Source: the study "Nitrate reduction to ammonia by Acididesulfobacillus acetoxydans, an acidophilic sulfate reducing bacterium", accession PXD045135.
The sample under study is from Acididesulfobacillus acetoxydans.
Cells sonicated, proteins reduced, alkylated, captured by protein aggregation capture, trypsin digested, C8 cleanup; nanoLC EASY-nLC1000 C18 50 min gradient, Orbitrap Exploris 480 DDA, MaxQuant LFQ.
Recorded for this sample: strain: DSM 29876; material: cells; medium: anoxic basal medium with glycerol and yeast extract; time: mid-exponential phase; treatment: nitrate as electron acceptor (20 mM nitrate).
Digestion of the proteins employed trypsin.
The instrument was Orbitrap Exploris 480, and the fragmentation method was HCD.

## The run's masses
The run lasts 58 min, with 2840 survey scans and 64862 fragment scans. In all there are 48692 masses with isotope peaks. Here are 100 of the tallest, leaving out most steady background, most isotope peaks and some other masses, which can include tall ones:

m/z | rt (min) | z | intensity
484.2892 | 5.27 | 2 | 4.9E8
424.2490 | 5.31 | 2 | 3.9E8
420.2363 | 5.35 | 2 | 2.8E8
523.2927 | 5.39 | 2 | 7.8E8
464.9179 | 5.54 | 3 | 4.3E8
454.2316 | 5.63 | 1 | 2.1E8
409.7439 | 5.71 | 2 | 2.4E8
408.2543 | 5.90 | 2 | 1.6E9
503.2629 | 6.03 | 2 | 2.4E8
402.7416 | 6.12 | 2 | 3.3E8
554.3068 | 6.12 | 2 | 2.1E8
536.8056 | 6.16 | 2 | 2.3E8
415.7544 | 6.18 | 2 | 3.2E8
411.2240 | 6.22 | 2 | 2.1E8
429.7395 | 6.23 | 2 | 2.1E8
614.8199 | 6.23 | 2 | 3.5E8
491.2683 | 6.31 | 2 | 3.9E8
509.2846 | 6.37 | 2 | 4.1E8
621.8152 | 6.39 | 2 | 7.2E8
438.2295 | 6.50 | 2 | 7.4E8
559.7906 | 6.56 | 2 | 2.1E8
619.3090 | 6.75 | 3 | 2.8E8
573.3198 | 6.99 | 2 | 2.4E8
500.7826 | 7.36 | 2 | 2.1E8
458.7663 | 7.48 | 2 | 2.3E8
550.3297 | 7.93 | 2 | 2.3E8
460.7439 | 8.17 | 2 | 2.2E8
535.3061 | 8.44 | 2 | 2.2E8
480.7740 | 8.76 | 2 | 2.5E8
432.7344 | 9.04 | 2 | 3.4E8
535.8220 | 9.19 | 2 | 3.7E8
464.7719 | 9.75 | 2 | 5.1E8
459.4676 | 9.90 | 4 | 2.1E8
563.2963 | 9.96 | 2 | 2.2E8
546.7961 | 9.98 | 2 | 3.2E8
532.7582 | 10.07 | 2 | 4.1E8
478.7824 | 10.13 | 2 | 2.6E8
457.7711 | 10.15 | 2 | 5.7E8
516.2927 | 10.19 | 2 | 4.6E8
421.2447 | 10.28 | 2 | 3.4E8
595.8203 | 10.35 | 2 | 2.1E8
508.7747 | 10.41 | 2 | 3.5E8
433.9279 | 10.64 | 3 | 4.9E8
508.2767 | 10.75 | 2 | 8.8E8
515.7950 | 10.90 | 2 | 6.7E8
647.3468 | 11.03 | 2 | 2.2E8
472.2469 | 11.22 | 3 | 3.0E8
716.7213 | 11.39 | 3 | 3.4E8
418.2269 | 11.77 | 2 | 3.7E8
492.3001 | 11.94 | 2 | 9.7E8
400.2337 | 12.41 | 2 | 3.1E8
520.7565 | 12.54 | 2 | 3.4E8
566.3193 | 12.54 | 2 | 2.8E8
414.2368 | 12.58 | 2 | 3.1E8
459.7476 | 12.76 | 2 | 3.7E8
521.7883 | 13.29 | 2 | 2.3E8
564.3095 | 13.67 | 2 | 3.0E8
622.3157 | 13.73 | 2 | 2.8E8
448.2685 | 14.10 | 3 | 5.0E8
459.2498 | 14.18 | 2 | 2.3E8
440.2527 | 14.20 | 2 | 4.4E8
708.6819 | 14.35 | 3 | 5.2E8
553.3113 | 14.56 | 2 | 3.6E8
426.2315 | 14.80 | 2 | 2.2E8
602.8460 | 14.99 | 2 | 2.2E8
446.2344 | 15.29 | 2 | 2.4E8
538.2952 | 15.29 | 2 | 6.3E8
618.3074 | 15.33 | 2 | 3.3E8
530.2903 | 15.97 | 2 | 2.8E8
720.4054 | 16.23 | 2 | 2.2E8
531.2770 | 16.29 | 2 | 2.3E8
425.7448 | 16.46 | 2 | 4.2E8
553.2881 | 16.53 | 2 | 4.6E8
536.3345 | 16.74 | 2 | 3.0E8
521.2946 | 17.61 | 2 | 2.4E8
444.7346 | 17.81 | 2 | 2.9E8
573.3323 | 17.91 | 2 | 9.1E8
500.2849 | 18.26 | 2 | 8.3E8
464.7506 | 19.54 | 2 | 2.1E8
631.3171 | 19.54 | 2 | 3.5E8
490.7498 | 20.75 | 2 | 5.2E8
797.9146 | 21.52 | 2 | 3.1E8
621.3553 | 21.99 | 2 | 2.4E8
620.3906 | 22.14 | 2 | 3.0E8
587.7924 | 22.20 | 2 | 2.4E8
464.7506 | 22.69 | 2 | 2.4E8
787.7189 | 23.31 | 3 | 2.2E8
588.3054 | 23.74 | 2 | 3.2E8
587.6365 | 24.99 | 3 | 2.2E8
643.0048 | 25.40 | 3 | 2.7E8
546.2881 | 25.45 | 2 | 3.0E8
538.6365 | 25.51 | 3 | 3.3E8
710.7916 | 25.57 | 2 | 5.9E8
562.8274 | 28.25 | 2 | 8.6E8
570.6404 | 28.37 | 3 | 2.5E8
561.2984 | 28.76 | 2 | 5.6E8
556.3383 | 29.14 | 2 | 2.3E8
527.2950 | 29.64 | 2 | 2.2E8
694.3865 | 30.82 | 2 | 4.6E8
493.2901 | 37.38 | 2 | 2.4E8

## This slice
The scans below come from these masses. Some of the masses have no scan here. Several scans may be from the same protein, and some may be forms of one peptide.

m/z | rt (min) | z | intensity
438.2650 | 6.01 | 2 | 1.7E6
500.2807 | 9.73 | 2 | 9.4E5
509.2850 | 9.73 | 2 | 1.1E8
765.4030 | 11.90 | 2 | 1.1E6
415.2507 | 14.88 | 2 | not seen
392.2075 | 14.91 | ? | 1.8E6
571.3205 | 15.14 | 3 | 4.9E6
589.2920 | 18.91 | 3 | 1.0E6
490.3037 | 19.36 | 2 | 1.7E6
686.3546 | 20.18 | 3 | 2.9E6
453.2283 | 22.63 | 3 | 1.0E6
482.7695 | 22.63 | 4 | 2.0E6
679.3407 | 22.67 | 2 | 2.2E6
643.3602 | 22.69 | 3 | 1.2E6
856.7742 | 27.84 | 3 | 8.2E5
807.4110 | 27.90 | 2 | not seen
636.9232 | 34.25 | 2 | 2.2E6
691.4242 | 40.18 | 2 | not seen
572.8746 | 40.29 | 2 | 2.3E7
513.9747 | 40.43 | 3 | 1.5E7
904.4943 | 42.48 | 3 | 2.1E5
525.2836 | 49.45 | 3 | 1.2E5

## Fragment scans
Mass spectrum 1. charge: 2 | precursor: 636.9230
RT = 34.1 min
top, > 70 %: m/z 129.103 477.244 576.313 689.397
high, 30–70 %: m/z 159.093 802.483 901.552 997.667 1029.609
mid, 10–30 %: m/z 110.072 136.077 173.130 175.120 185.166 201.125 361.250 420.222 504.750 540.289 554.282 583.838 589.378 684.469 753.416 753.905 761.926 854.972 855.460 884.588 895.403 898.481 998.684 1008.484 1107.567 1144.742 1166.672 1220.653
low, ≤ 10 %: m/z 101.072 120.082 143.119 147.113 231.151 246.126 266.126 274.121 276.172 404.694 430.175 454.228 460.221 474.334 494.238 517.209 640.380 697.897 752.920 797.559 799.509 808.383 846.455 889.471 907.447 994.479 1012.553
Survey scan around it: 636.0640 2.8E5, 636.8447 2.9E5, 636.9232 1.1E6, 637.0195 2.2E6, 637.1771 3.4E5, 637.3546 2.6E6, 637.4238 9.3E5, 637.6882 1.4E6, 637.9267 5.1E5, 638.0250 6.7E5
ID: KFLSLPIITLK
Estimated confidence: 0.99
Interpreted peaks:
imm(F)	120.082
y1-H2O	129.103
y1	147.113
b2	276.172
y3	361.250
y4	474.334
b5	589.378
y6	684.469
y7	797.559
b7	799.509
y8	884.588
y9	997.667
y10	1144.742
Probable co-eluting peptide: LSWQDIHQVILVGGSTR (3+), giving y1 175.120, b2 201.125, y4 420.222, y5 477.244, y6 576.313, y7 689.397, y8 802.483, y9 901.552, y10 1029.609, b9 1107.567, y11 1166.672, b10 1220.653

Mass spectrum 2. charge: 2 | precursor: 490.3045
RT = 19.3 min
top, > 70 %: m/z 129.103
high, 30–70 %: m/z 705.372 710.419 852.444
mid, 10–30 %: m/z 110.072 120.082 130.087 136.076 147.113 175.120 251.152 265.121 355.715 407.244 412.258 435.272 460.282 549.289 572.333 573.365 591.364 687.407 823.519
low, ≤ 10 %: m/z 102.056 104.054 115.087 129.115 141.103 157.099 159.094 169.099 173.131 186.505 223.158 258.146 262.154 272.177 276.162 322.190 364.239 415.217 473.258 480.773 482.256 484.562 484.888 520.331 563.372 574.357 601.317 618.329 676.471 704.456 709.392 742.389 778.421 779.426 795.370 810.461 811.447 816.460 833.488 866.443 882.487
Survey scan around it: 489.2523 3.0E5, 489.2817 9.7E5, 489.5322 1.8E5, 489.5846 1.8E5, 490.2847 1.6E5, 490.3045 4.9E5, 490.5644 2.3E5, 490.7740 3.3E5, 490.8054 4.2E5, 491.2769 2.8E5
ID: GVLHLALEK
Estimated confidence: 0.99
Interpreted peaks:
imm(E)	102.056
imm(H)	110.072
a2	129.103
y1-NH3	130.087
y1	147.113
b2	157.099
int. LH-CO	223.158
int. LH	251.152
y2-H2O	258.146
y2	276.162
int. HLA	322.190
y6++	355.715
int. LHL	364.239
b4	407.244
y7++	412.258
int. LHLA	435.272
y4	460.282
b5	520.331
a6	563.372
y5	573.365
b6	591.364
b7	704.456
y6	710.419
y7	823.519
b8	833.488

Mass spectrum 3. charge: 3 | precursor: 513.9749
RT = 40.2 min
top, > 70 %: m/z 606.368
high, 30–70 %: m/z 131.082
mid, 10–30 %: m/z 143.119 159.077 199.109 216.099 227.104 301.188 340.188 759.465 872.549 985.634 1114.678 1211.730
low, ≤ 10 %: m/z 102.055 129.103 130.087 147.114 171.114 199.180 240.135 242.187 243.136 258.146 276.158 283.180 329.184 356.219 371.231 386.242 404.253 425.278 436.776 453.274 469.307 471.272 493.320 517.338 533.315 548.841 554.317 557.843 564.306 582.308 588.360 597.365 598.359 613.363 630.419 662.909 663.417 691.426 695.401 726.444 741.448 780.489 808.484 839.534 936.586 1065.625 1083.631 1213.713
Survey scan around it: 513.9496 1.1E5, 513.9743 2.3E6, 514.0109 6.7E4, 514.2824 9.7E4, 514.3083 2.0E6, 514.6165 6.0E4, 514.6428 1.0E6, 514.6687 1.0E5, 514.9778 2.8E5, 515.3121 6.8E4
ID: SAGIPELLELLKEK
Estimated confidence: 0.99
Interpreted peaks:
imm(E)	102.055
y1-H2O	129.103
y1-NH3	130.087
a2	131.082
int. GI-CO	143.119
y1	147.114
b2	159.077
int. GI	171.114
int. PE-CO	199.109
b3	216.099
int. PE	227.104
int. LK	242.187
int. EL	243.136
y2-H2O	258.146
y2	276.158
a4	301.188
b4	329.184
int. IPE	340.188
int. ELL	356.219
y6-H2O++	371.231
y3-H2O	386.242
y3	404.253
y7++	436.776
int. IPEL	453.274
int. LLEL	469.307
y8++	493.320
y4	517.338
y9-H2O++	548.841
y9++	557.843
y10-H2O++	597.365
y10++	606.368
y5	630.419
y11++	662.909
y12++	691.426
int. PELLEL	695.401
y6-H2O	741.448
y6	759.465
y7	872.549
y8	985.634
y9	1114.678
y10	1211.730

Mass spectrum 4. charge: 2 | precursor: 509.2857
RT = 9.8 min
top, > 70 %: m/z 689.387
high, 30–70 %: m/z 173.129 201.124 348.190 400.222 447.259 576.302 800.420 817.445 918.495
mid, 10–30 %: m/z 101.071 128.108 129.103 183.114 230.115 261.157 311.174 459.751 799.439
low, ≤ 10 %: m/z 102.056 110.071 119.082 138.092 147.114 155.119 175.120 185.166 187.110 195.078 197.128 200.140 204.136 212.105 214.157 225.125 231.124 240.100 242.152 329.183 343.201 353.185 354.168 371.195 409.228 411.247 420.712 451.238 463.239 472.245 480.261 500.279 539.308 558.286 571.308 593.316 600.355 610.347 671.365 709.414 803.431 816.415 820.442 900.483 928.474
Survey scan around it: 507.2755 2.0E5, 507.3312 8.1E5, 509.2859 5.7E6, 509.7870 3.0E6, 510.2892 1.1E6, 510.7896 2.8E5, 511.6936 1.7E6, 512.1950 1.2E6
ID: VTQLEVSGGK
Estimated confidence: 0.99
Interpreted peaks:
imm(Q)	101.071
imm(E)	102.056
y1-H2O	129.103
y1	147.114
a2	173.129
b2-H2O	183.114
y2-NH3	187.110
b2	201.124
y2	204.136
int. TQ-H2O	212.105
int. QL-CO	214.157
int. TQ	230.115
int. QL	242.152
y3	261.157
b3-H2O	311.174
b3	329.183
int. TQL	343.201
y4	348.190
int. QLE-H2O	353.185
int. QLE	371.195
y8-H2O++	400.222
y8++	409.228
y5	447.259
y9-NH3++	451.238
y9++	459.751
int. TQLE	472.245
precursor-H2O++	500.279
b5	571.308
y6	576.302
y7	689.387
y8-H2O	799.439
y8-NH3	800.420
y8	817.445
y9-H2O	900.483
y9	918.495

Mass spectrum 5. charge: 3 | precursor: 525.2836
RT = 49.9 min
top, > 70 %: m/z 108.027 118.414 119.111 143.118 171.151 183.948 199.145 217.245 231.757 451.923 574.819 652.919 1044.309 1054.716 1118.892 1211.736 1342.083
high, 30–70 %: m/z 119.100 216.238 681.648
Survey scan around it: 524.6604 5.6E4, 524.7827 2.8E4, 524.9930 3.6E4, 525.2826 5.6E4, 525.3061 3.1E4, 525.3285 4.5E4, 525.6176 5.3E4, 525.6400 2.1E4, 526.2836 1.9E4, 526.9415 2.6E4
ID: no peptide assigned

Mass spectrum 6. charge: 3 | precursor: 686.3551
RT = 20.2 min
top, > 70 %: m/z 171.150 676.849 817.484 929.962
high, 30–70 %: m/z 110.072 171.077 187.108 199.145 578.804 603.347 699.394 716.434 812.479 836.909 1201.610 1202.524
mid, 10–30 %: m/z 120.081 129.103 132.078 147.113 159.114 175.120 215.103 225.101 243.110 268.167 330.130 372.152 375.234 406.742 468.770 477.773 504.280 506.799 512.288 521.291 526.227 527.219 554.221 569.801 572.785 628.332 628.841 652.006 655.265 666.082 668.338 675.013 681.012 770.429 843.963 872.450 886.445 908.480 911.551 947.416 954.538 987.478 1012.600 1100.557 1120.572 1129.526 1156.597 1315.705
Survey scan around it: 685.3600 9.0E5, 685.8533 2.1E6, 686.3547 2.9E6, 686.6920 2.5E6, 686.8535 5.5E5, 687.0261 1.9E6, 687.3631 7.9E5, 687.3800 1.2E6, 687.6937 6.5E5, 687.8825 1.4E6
ID: not identified

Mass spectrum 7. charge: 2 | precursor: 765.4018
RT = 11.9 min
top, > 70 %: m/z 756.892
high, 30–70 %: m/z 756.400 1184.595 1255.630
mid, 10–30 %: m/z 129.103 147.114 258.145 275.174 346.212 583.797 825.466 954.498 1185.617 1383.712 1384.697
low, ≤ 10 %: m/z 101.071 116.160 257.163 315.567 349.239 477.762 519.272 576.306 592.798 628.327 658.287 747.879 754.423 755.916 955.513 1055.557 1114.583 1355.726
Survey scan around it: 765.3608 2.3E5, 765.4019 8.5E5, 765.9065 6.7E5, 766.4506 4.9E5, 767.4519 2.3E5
ID: QRIINEAETEAQK
Estimated confidence: 0.99
Interpreted peaks:
a1	101.071
y1-H2O	129.103
y1	147.114
y2-H2O	257.163
y2-NH3	258.145
y2	275.174
y3	346.212
b8++	477.762
b9-H2O++	519.272
y5	576.306
b10-H2O++	583.797
b10++	592.798
b11++	628.327
b6	754.423
precursor-H2O++	756.400
precursor-NH3++	756.892
b7	825.466
b8	954.498
b9	1055.557
b10	1184.595
b11	1255.630
b12	1383.712
y12-NH3	1384.697

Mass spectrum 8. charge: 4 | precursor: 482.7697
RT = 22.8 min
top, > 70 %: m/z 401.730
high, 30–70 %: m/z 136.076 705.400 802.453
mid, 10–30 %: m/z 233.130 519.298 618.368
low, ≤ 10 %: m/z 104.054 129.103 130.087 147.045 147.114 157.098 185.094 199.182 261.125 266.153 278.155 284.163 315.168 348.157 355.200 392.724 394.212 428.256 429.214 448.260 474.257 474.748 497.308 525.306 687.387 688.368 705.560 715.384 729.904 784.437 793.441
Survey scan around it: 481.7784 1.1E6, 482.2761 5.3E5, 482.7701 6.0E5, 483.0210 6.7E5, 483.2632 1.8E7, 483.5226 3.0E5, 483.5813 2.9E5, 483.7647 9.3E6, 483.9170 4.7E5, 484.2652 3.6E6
ID: IINEAETEAQKIVERGK
Estimated confidence: 0.60
Interpreted peaks:
y1-H2O	129.103
y1-NH3	130.087
y1	147.114
a2	199.182
y13++	729.904
Probable co-eluting peptide: YPSVAGIMK (2+), giving b2 261.125, y2 278.155, b3 348.157, y4 448.260, y5 519.298, y6 618.368, b7 688.368, y7 705.400, y8 802.453

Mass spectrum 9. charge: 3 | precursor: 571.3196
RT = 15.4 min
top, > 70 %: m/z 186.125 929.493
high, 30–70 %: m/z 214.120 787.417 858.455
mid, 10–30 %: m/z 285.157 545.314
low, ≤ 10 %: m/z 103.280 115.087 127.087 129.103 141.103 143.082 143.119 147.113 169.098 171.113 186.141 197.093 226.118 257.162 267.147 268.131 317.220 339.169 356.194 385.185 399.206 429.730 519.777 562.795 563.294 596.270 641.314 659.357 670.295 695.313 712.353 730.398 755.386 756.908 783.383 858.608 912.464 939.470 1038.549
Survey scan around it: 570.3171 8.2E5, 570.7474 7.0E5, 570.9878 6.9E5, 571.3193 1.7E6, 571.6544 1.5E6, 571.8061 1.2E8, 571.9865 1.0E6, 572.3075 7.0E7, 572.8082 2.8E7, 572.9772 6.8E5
ID: KQEKKPDNEKKPDK
Estimated confidence: 0.60
Interpreted peaks:
y1-H2O	129.103
y1	147.113
b2	257.162
y7++	429.730
y7	858.455

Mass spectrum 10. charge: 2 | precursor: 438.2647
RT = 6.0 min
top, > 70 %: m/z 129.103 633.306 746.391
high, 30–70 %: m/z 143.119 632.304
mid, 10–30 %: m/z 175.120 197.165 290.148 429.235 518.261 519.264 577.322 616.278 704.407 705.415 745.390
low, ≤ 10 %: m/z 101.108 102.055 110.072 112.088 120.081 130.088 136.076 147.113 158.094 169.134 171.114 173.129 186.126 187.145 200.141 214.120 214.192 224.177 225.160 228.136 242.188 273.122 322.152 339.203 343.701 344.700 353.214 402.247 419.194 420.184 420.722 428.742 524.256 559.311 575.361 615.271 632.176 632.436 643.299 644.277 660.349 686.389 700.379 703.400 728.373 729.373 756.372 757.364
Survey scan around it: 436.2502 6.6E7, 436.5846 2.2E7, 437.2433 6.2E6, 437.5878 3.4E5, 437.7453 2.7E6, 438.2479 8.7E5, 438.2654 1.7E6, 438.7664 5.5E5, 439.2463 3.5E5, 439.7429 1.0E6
ID: GIKSETLK
Estimated confidence: 0.45
Interpreted peaks:
imm(K)	101.108
imm(E)	102.055
y1-H2O	129.103
y1-NH3	130.088
a2	143.119
y1	147.113
b2	171.114
y2-H2O	242.188
y6-NH3++	344.700
y6++	353.214
y5-H2O	559.311
y5	577.322
y6	705.415

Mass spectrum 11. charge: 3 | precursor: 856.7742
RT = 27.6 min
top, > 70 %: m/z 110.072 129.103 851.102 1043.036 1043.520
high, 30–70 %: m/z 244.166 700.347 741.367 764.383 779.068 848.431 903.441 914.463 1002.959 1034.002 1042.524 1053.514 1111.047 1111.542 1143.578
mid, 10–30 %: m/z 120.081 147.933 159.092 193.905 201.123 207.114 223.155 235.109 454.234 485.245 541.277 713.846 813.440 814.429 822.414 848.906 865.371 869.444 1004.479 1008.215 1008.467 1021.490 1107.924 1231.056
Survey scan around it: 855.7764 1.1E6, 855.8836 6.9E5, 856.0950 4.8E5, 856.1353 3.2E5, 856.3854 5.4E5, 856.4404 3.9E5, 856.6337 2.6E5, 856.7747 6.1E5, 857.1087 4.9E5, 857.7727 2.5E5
ID: SFLHSTSHLASEKTQTLSQYFR
Estimated confidence: 0.90
Interpreted peaks:
imm(H)	110.072
imm(F)	120.081
a2	207.114
b2	235.109
b4	485.245
b10++	541.277
y5	700.347
y6	813.440
precursor-NH3+++	851.102
b16-H2O++	869.444
y7	914.463
b19-NH3++	1034.002
y8	1042.524
y19++	1111.047
y19++ M+1	1111.542
y9	1143.578

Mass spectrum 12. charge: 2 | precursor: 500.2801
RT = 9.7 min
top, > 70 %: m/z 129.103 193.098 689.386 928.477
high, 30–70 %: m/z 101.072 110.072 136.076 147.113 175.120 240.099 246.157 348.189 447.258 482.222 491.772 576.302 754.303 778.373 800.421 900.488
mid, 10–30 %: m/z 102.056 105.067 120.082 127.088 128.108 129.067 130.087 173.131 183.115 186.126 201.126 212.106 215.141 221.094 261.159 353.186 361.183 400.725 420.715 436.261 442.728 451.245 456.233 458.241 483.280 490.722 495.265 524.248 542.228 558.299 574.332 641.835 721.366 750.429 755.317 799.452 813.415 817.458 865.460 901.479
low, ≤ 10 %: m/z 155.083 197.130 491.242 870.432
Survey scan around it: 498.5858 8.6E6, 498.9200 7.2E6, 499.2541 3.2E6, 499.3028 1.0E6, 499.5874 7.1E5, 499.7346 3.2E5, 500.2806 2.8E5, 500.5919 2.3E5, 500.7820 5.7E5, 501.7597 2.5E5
Relative to scan 4, the neutral mass is about 18.01 Da lighter. The peaks in common include that scan's y1, y3, y4, y5, y6 and y7. Moved by the same mass: that scan's b2 to 183.115, y9 to 900.488.
ID: VT[Dehydrated]QLEVSGGK
Estimated confidence: 0.90
Interpreted peaks:
imm(Q)	101.072
imm(E)	102.056
y1-H2O	129.103
y1-NH3	130.087
y1	147.113
b2	183.115
y2-H2O	186.126
y3	261.159
y4	348.189
y5	447.258
precursor-NH3++	491.772
y6	576.302
y7	689.386
y8-NH3	800.421
y9	900.488

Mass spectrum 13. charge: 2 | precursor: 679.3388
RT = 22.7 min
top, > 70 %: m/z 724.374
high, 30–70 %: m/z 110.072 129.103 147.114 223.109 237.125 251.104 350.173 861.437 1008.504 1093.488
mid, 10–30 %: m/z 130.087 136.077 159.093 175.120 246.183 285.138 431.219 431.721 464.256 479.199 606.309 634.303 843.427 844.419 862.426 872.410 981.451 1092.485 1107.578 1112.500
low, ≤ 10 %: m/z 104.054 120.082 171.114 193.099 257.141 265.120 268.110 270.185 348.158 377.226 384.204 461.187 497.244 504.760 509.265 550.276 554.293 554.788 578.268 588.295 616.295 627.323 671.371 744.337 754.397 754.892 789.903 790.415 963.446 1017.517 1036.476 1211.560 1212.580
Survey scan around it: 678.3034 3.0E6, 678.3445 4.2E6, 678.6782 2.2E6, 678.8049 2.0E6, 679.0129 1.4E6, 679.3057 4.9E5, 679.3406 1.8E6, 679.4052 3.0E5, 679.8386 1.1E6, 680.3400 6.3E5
ID: SYVFHPYSMVK
Estimated confidence: 0.99
Interpreted peaks:
imm(M)	104.054
imm(H)	110.072
imm(F)	120.082
y1-H2O	129.103
y1-NH3	130.087
imm(Y)	136.077
y1	147.114
a2	223.109
y2	246.183
b2	251.104
int. FH-CO	257.141
int. FH	285.138
int. PYS	348.158
b3	350.173
y3	377.226
int. VFH	384.204
y7++	431.219
y7++ M+1	431.721
y4	464.256
int. PYSM	479.199
b4	497.244
y8++	504.760
y9++	554.293
int. PYSMV	578.268
a5	606.309
b5-H2O	616.295
y5	627.323
b5	634.303
y6	724.374
y7-H2O	843.427
y7-NH3	844.419
y7	861.437
b8-H2O	963.446
b8	981.451
y8	1008.504
y9	1107.578
b9	1112.500
b10	1211.560

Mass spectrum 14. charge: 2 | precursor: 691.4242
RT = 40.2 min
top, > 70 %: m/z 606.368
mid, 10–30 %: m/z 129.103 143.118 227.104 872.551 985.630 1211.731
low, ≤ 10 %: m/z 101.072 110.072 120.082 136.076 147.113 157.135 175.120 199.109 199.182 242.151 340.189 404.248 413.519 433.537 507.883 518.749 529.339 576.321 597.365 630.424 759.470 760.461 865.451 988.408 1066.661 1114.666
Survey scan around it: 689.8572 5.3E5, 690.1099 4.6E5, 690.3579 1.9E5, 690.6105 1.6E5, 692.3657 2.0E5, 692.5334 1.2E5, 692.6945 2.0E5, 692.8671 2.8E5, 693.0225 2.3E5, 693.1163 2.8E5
Compared with scan 3, the neutral mass is about 158.07 Da lighter. The peaks in common include that scan's y3, y5, y6, y7, y8, y9, y10 and y10++.
ID: GIPELLELLKEK
Estimated confidence: 0.99
Interpreted peaks:
y1-H2O	129.103
a2	143.118
y1	147.113
int. PE-CO	199.109
int. PE	227.104
int. IPE	340.189
y3	404.248
y10-H2O++	597.365
y10++	606.368
y5	630.424
y6	759.470
y7	872.551
y8	985.630
y9	1114.666
y10	1211.731

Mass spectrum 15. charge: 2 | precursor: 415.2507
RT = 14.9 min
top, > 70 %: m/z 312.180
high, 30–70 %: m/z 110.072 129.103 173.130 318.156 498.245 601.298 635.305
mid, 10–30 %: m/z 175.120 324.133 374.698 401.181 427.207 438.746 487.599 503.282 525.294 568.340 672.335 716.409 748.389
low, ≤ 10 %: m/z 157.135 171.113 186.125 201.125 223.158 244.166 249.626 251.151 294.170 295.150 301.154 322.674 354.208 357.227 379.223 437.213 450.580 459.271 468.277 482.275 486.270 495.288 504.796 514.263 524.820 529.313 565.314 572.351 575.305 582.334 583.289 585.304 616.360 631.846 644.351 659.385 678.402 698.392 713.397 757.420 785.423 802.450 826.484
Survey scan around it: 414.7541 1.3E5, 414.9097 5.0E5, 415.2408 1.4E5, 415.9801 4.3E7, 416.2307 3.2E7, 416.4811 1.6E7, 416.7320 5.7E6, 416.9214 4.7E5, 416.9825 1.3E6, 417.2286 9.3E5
ID: IGSLLNGR
Estimated confidence: 0.85
Interpreted peaks:
b2	171.113
y1	175.120
y4	459.271
y5	572.351
y6	659.385
y7-H2O	698.392
y7	716.409
Probable co-eluting peptide: SLREDALKLHADHR (4+), giving b2 201.125, y2 312.180, b3 357.227, y3 427.207, b4 486.270, y4 498.245, b5 601.298, y5 635.305, b6 672.335, y6 748.389, b7 785.423

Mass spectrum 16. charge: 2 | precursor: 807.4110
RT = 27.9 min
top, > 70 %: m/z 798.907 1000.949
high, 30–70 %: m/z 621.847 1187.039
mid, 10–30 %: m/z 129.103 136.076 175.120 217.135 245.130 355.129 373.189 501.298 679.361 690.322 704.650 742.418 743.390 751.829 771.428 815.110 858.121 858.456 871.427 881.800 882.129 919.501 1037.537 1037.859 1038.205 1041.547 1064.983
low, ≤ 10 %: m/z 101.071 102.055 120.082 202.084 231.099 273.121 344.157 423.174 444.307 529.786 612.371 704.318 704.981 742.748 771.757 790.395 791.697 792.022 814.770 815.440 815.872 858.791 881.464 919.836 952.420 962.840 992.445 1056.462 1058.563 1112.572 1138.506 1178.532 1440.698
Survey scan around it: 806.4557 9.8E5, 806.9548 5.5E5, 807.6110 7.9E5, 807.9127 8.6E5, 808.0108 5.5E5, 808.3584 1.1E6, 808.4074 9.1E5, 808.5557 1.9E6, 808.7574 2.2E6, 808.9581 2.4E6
ID: unidentified

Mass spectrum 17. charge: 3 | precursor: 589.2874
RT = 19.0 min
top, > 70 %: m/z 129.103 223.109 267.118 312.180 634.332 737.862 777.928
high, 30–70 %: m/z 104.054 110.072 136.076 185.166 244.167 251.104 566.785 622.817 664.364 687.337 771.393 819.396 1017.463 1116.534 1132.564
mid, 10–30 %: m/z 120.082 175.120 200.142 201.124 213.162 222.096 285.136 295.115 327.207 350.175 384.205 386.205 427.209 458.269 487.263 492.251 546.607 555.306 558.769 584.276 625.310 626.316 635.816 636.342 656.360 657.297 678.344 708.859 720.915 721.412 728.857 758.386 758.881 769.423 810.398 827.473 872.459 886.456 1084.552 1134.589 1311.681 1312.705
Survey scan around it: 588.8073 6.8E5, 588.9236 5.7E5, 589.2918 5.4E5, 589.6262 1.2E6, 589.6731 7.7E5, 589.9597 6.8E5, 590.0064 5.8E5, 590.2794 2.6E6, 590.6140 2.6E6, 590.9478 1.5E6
Compared with scan 13, this peptide measures about 408.18 Da heavier. Shared peaks include that scan's b2 and b3. Shifted by that mass, divided by the ion's charge: scan 13's y6 to 1132.564 (y9 here), y8++ to 708.859 (y11++ here), y9++ to 758.386 (y12++ here).
ID: SYVFHPYSMVKDHR
Estimated confidence: 0.90
Interpreted peaks:
imm(M)	104.054
imm(H)	110.072
imm(F)	120.082
imm(Y)	136.076
y1	175.120
a2	223.109
b2	251.104
y2	312.180
b3	350.175
y6-H2O++	384.205
y3	427.209
y4	555.306
y9++	566.785
y10-H2O++	626.316
y11++	708.859
y12++	758.386
y12++ M+1	758.881
y7	872.459
y9	1132.564
Probable co-eluting peptide: MYTEKVMDHFTNPR (3+), giving b2 295.115, y4 487.263, y5 634.332, y6 771.393, y8 1017.463, y9 1116.534

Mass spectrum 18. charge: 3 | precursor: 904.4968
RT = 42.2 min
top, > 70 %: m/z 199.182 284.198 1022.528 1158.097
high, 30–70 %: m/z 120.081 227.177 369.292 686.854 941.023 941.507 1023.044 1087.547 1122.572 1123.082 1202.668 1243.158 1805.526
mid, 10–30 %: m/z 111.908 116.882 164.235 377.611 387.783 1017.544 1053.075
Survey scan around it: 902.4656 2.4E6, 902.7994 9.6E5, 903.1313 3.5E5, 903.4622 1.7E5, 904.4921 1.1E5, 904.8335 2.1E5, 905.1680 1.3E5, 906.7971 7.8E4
ID: ILGIAAEYYVDTVTGKVTQLEVSGGK
Estimated confidence: 0.90
Interpreted peaks:
a2	199.182
b2	227.177
b3	284.198
y10	1017.544
y19++	1022.528
y21++	1122.572
y21++ M+1	1123.082
y22++	1158.097
y12	1202.668
y24++	1243.158

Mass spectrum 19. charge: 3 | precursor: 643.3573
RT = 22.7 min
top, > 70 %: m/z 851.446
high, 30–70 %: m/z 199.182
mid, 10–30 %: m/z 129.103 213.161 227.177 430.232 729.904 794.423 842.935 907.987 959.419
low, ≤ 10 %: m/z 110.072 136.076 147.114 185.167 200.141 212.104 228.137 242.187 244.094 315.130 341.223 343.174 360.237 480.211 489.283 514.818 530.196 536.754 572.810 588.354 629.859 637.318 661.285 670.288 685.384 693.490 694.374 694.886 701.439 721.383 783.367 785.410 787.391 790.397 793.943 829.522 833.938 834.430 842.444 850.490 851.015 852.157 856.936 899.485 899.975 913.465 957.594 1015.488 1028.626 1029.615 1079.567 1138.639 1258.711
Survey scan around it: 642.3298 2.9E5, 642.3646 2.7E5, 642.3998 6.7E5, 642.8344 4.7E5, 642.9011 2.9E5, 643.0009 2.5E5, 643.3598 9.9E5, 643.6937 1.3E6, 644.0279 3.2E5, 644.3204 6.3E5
ID: IINEAETEAQKIVERGK
Estimated confidence: 0.99
Interpreted peaks:
y1-H2O	129.103
y1	147.114
int. IV-CO	185.167
a2	199.182
int. IN-CO	200.141
int. IV	213.161
b2	227.177
int. IN	228.137
int. KI	242.187
int. NE	244.094
int. NEA	315.130
b3	341.223
int. ERG	343.174
y3	360.237
y4	489.283
y9++	514.818
y5	588.354
y11++	629.859
y12-H2O++	685.384
y12++	694.374
y6	701.439
y13-NH3++	721.383
y13++	729.904
y14-H2O++	785.410
y14++	794.423
y7	829.522
y15-H2O++	842.444
y15-NH3++	842.935
y15++	851.446
y16-NH3++	899.485
y16++	907.987
y8	957.594
y9	1028.626
y11	1258.711

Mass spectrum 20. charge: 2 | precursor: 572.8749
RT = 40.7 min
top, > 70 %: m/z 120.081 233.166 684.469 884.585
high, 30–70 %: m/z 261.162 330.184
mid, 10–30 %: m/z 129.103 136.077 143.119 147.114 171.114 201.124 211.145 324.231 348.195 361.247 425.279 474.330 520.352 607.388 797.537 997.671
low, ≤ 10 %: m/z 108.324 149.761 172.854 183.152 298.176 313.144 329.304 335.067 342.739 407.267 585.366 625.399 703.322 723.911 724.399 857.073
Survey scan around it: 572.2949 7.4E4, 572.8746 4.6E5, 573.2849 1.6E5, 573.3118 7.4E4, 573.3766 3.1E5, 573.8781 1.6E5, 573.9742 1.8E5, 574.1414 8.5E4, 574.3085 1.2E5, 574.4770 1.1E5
Relative to scan 1, the neutral mass is about 128.10 Da lighter. Shared peaks include scan 1's y1, y3, y4, y6, y8 and y9.
ID: FLSLPIITLK
Estimated confidence: 0.99
Interpreted peaks:
imm(F)	120.081
y1-H2O	129.103
y1	147.114
int. LP-CO	183.152
int. LS	201.124
int. LP	211.145
a2	233.166
b2	261.162
int. SLP	298.176
int. LPI	324.231
b3-H2O	330.184
y6++	342.739
b3	348.195
y3	361.247
int. PIIT	425.279
y4	474.330
y6	684.469
y8	884.585
y9	997.671

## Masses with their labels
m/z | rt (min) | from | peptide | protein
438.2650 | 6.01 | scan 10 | GIKSETLK (only a guess) | Beta-Ala-Xaa dipeptidase (A0A8S0X0K9), if the peptide is right
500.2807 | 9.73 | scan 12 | VT[Dehydrated]QLEVSGGK | PRC-barrel domain protein (A0A8S0VVP1)
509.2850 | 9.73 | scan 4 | VTQLEVSGGK | PRC-barrel domain protein (A0A8S0VVP1)
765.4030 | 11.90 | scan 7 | QRIINEAETEAQK | Archaeal/vacuolar-type H+-ATPase subunit H (A0A8S0W506)
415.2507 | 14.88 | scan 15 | IGSLLNGR | PRC-barrel domain protein (A0A8S0VVP1)
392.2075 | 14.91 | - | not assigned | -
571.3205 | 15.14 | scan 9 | KQEKKPDNEKKPDK (uncertain) | Archaeal/vacuolar-type H+-ATPase subunit H (A0A8S0W506), if the peptide is right
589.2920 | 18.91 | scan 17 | SYVFHPYSMVKDHR | prfB
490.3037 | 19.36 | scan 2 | GVLHLALEK | Beta-Ala-Xaa dipeptidase (A0A8S0X0K9)
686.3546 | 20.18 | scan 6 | not assigned | -
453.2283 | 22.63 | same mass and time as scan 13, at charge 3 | SYVFHPYSMVK | prfB
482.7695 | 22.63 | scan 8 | IINEAETEAQKIVERGK (uncertain) | Archaeal/vacuolar-type H+-ATPase subunit H (A0A8S0W506), if the peptide is right
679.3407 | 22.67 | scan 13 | SYVFHPYSMVK | prfB
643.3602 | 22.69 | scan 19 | IINEAETEAQKIVERGK | Archaeal/vacuolar-type H+-ATPase subunit H (A0A8S0W506)
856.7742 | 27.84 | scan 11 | SFLHSTSHLASEKTQTLSQYFR | PRC-barrel domain protein (A0A8S0VVP1)
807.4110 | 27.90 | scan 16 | not assigned | -
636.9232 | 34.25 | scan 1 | KFLSLPIITLK | PRC-barrel domain protein (A0A8S0VVP1)
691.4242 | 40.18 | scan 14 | GIPELLELLKEK | PRC-barrel domain protein (A0A8S0VVP1)
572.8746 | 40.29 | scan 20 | FLSLPIITLK | PRC-barrel domain protein (A0A8S0VVP1)
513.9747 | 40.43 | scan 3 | SAGIPELLELLKEK | PRC-barrel domain protein (A0A8S0VVP1)
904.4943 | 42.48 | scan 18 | ILGIAAEYYVDTVTGKVTQLEVSGGK | PRC-barrel domain protein (A0A8S0VVP1)
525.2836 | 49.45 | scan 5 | not assigned | -

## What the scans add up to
- Scans 1, 3, 4, 11, 12, 14, 15, 18 and 20: 8 peptides of PRC-barrel domain protein (DEACI_0527, A0A8S0VVP1). These scans cover residues 6-16, 77-90, 105-138 and 177-198 of its 256 residues.
- Scans 7 and 19: 2 peptides of Archaeal/vacuolar-type H+-ATPase subunit H (DEACI_0853, A0A8S0W506). These scans cover residues 63-81 of its 179 residues. Scans 8 and 9 may belong here too.
- Scans 13 and 17: 2 peptides of Peptide chain release factor 2 (prfB, A0A8S0Y1N3). These scans cover residues 289-302 of its 333 residues.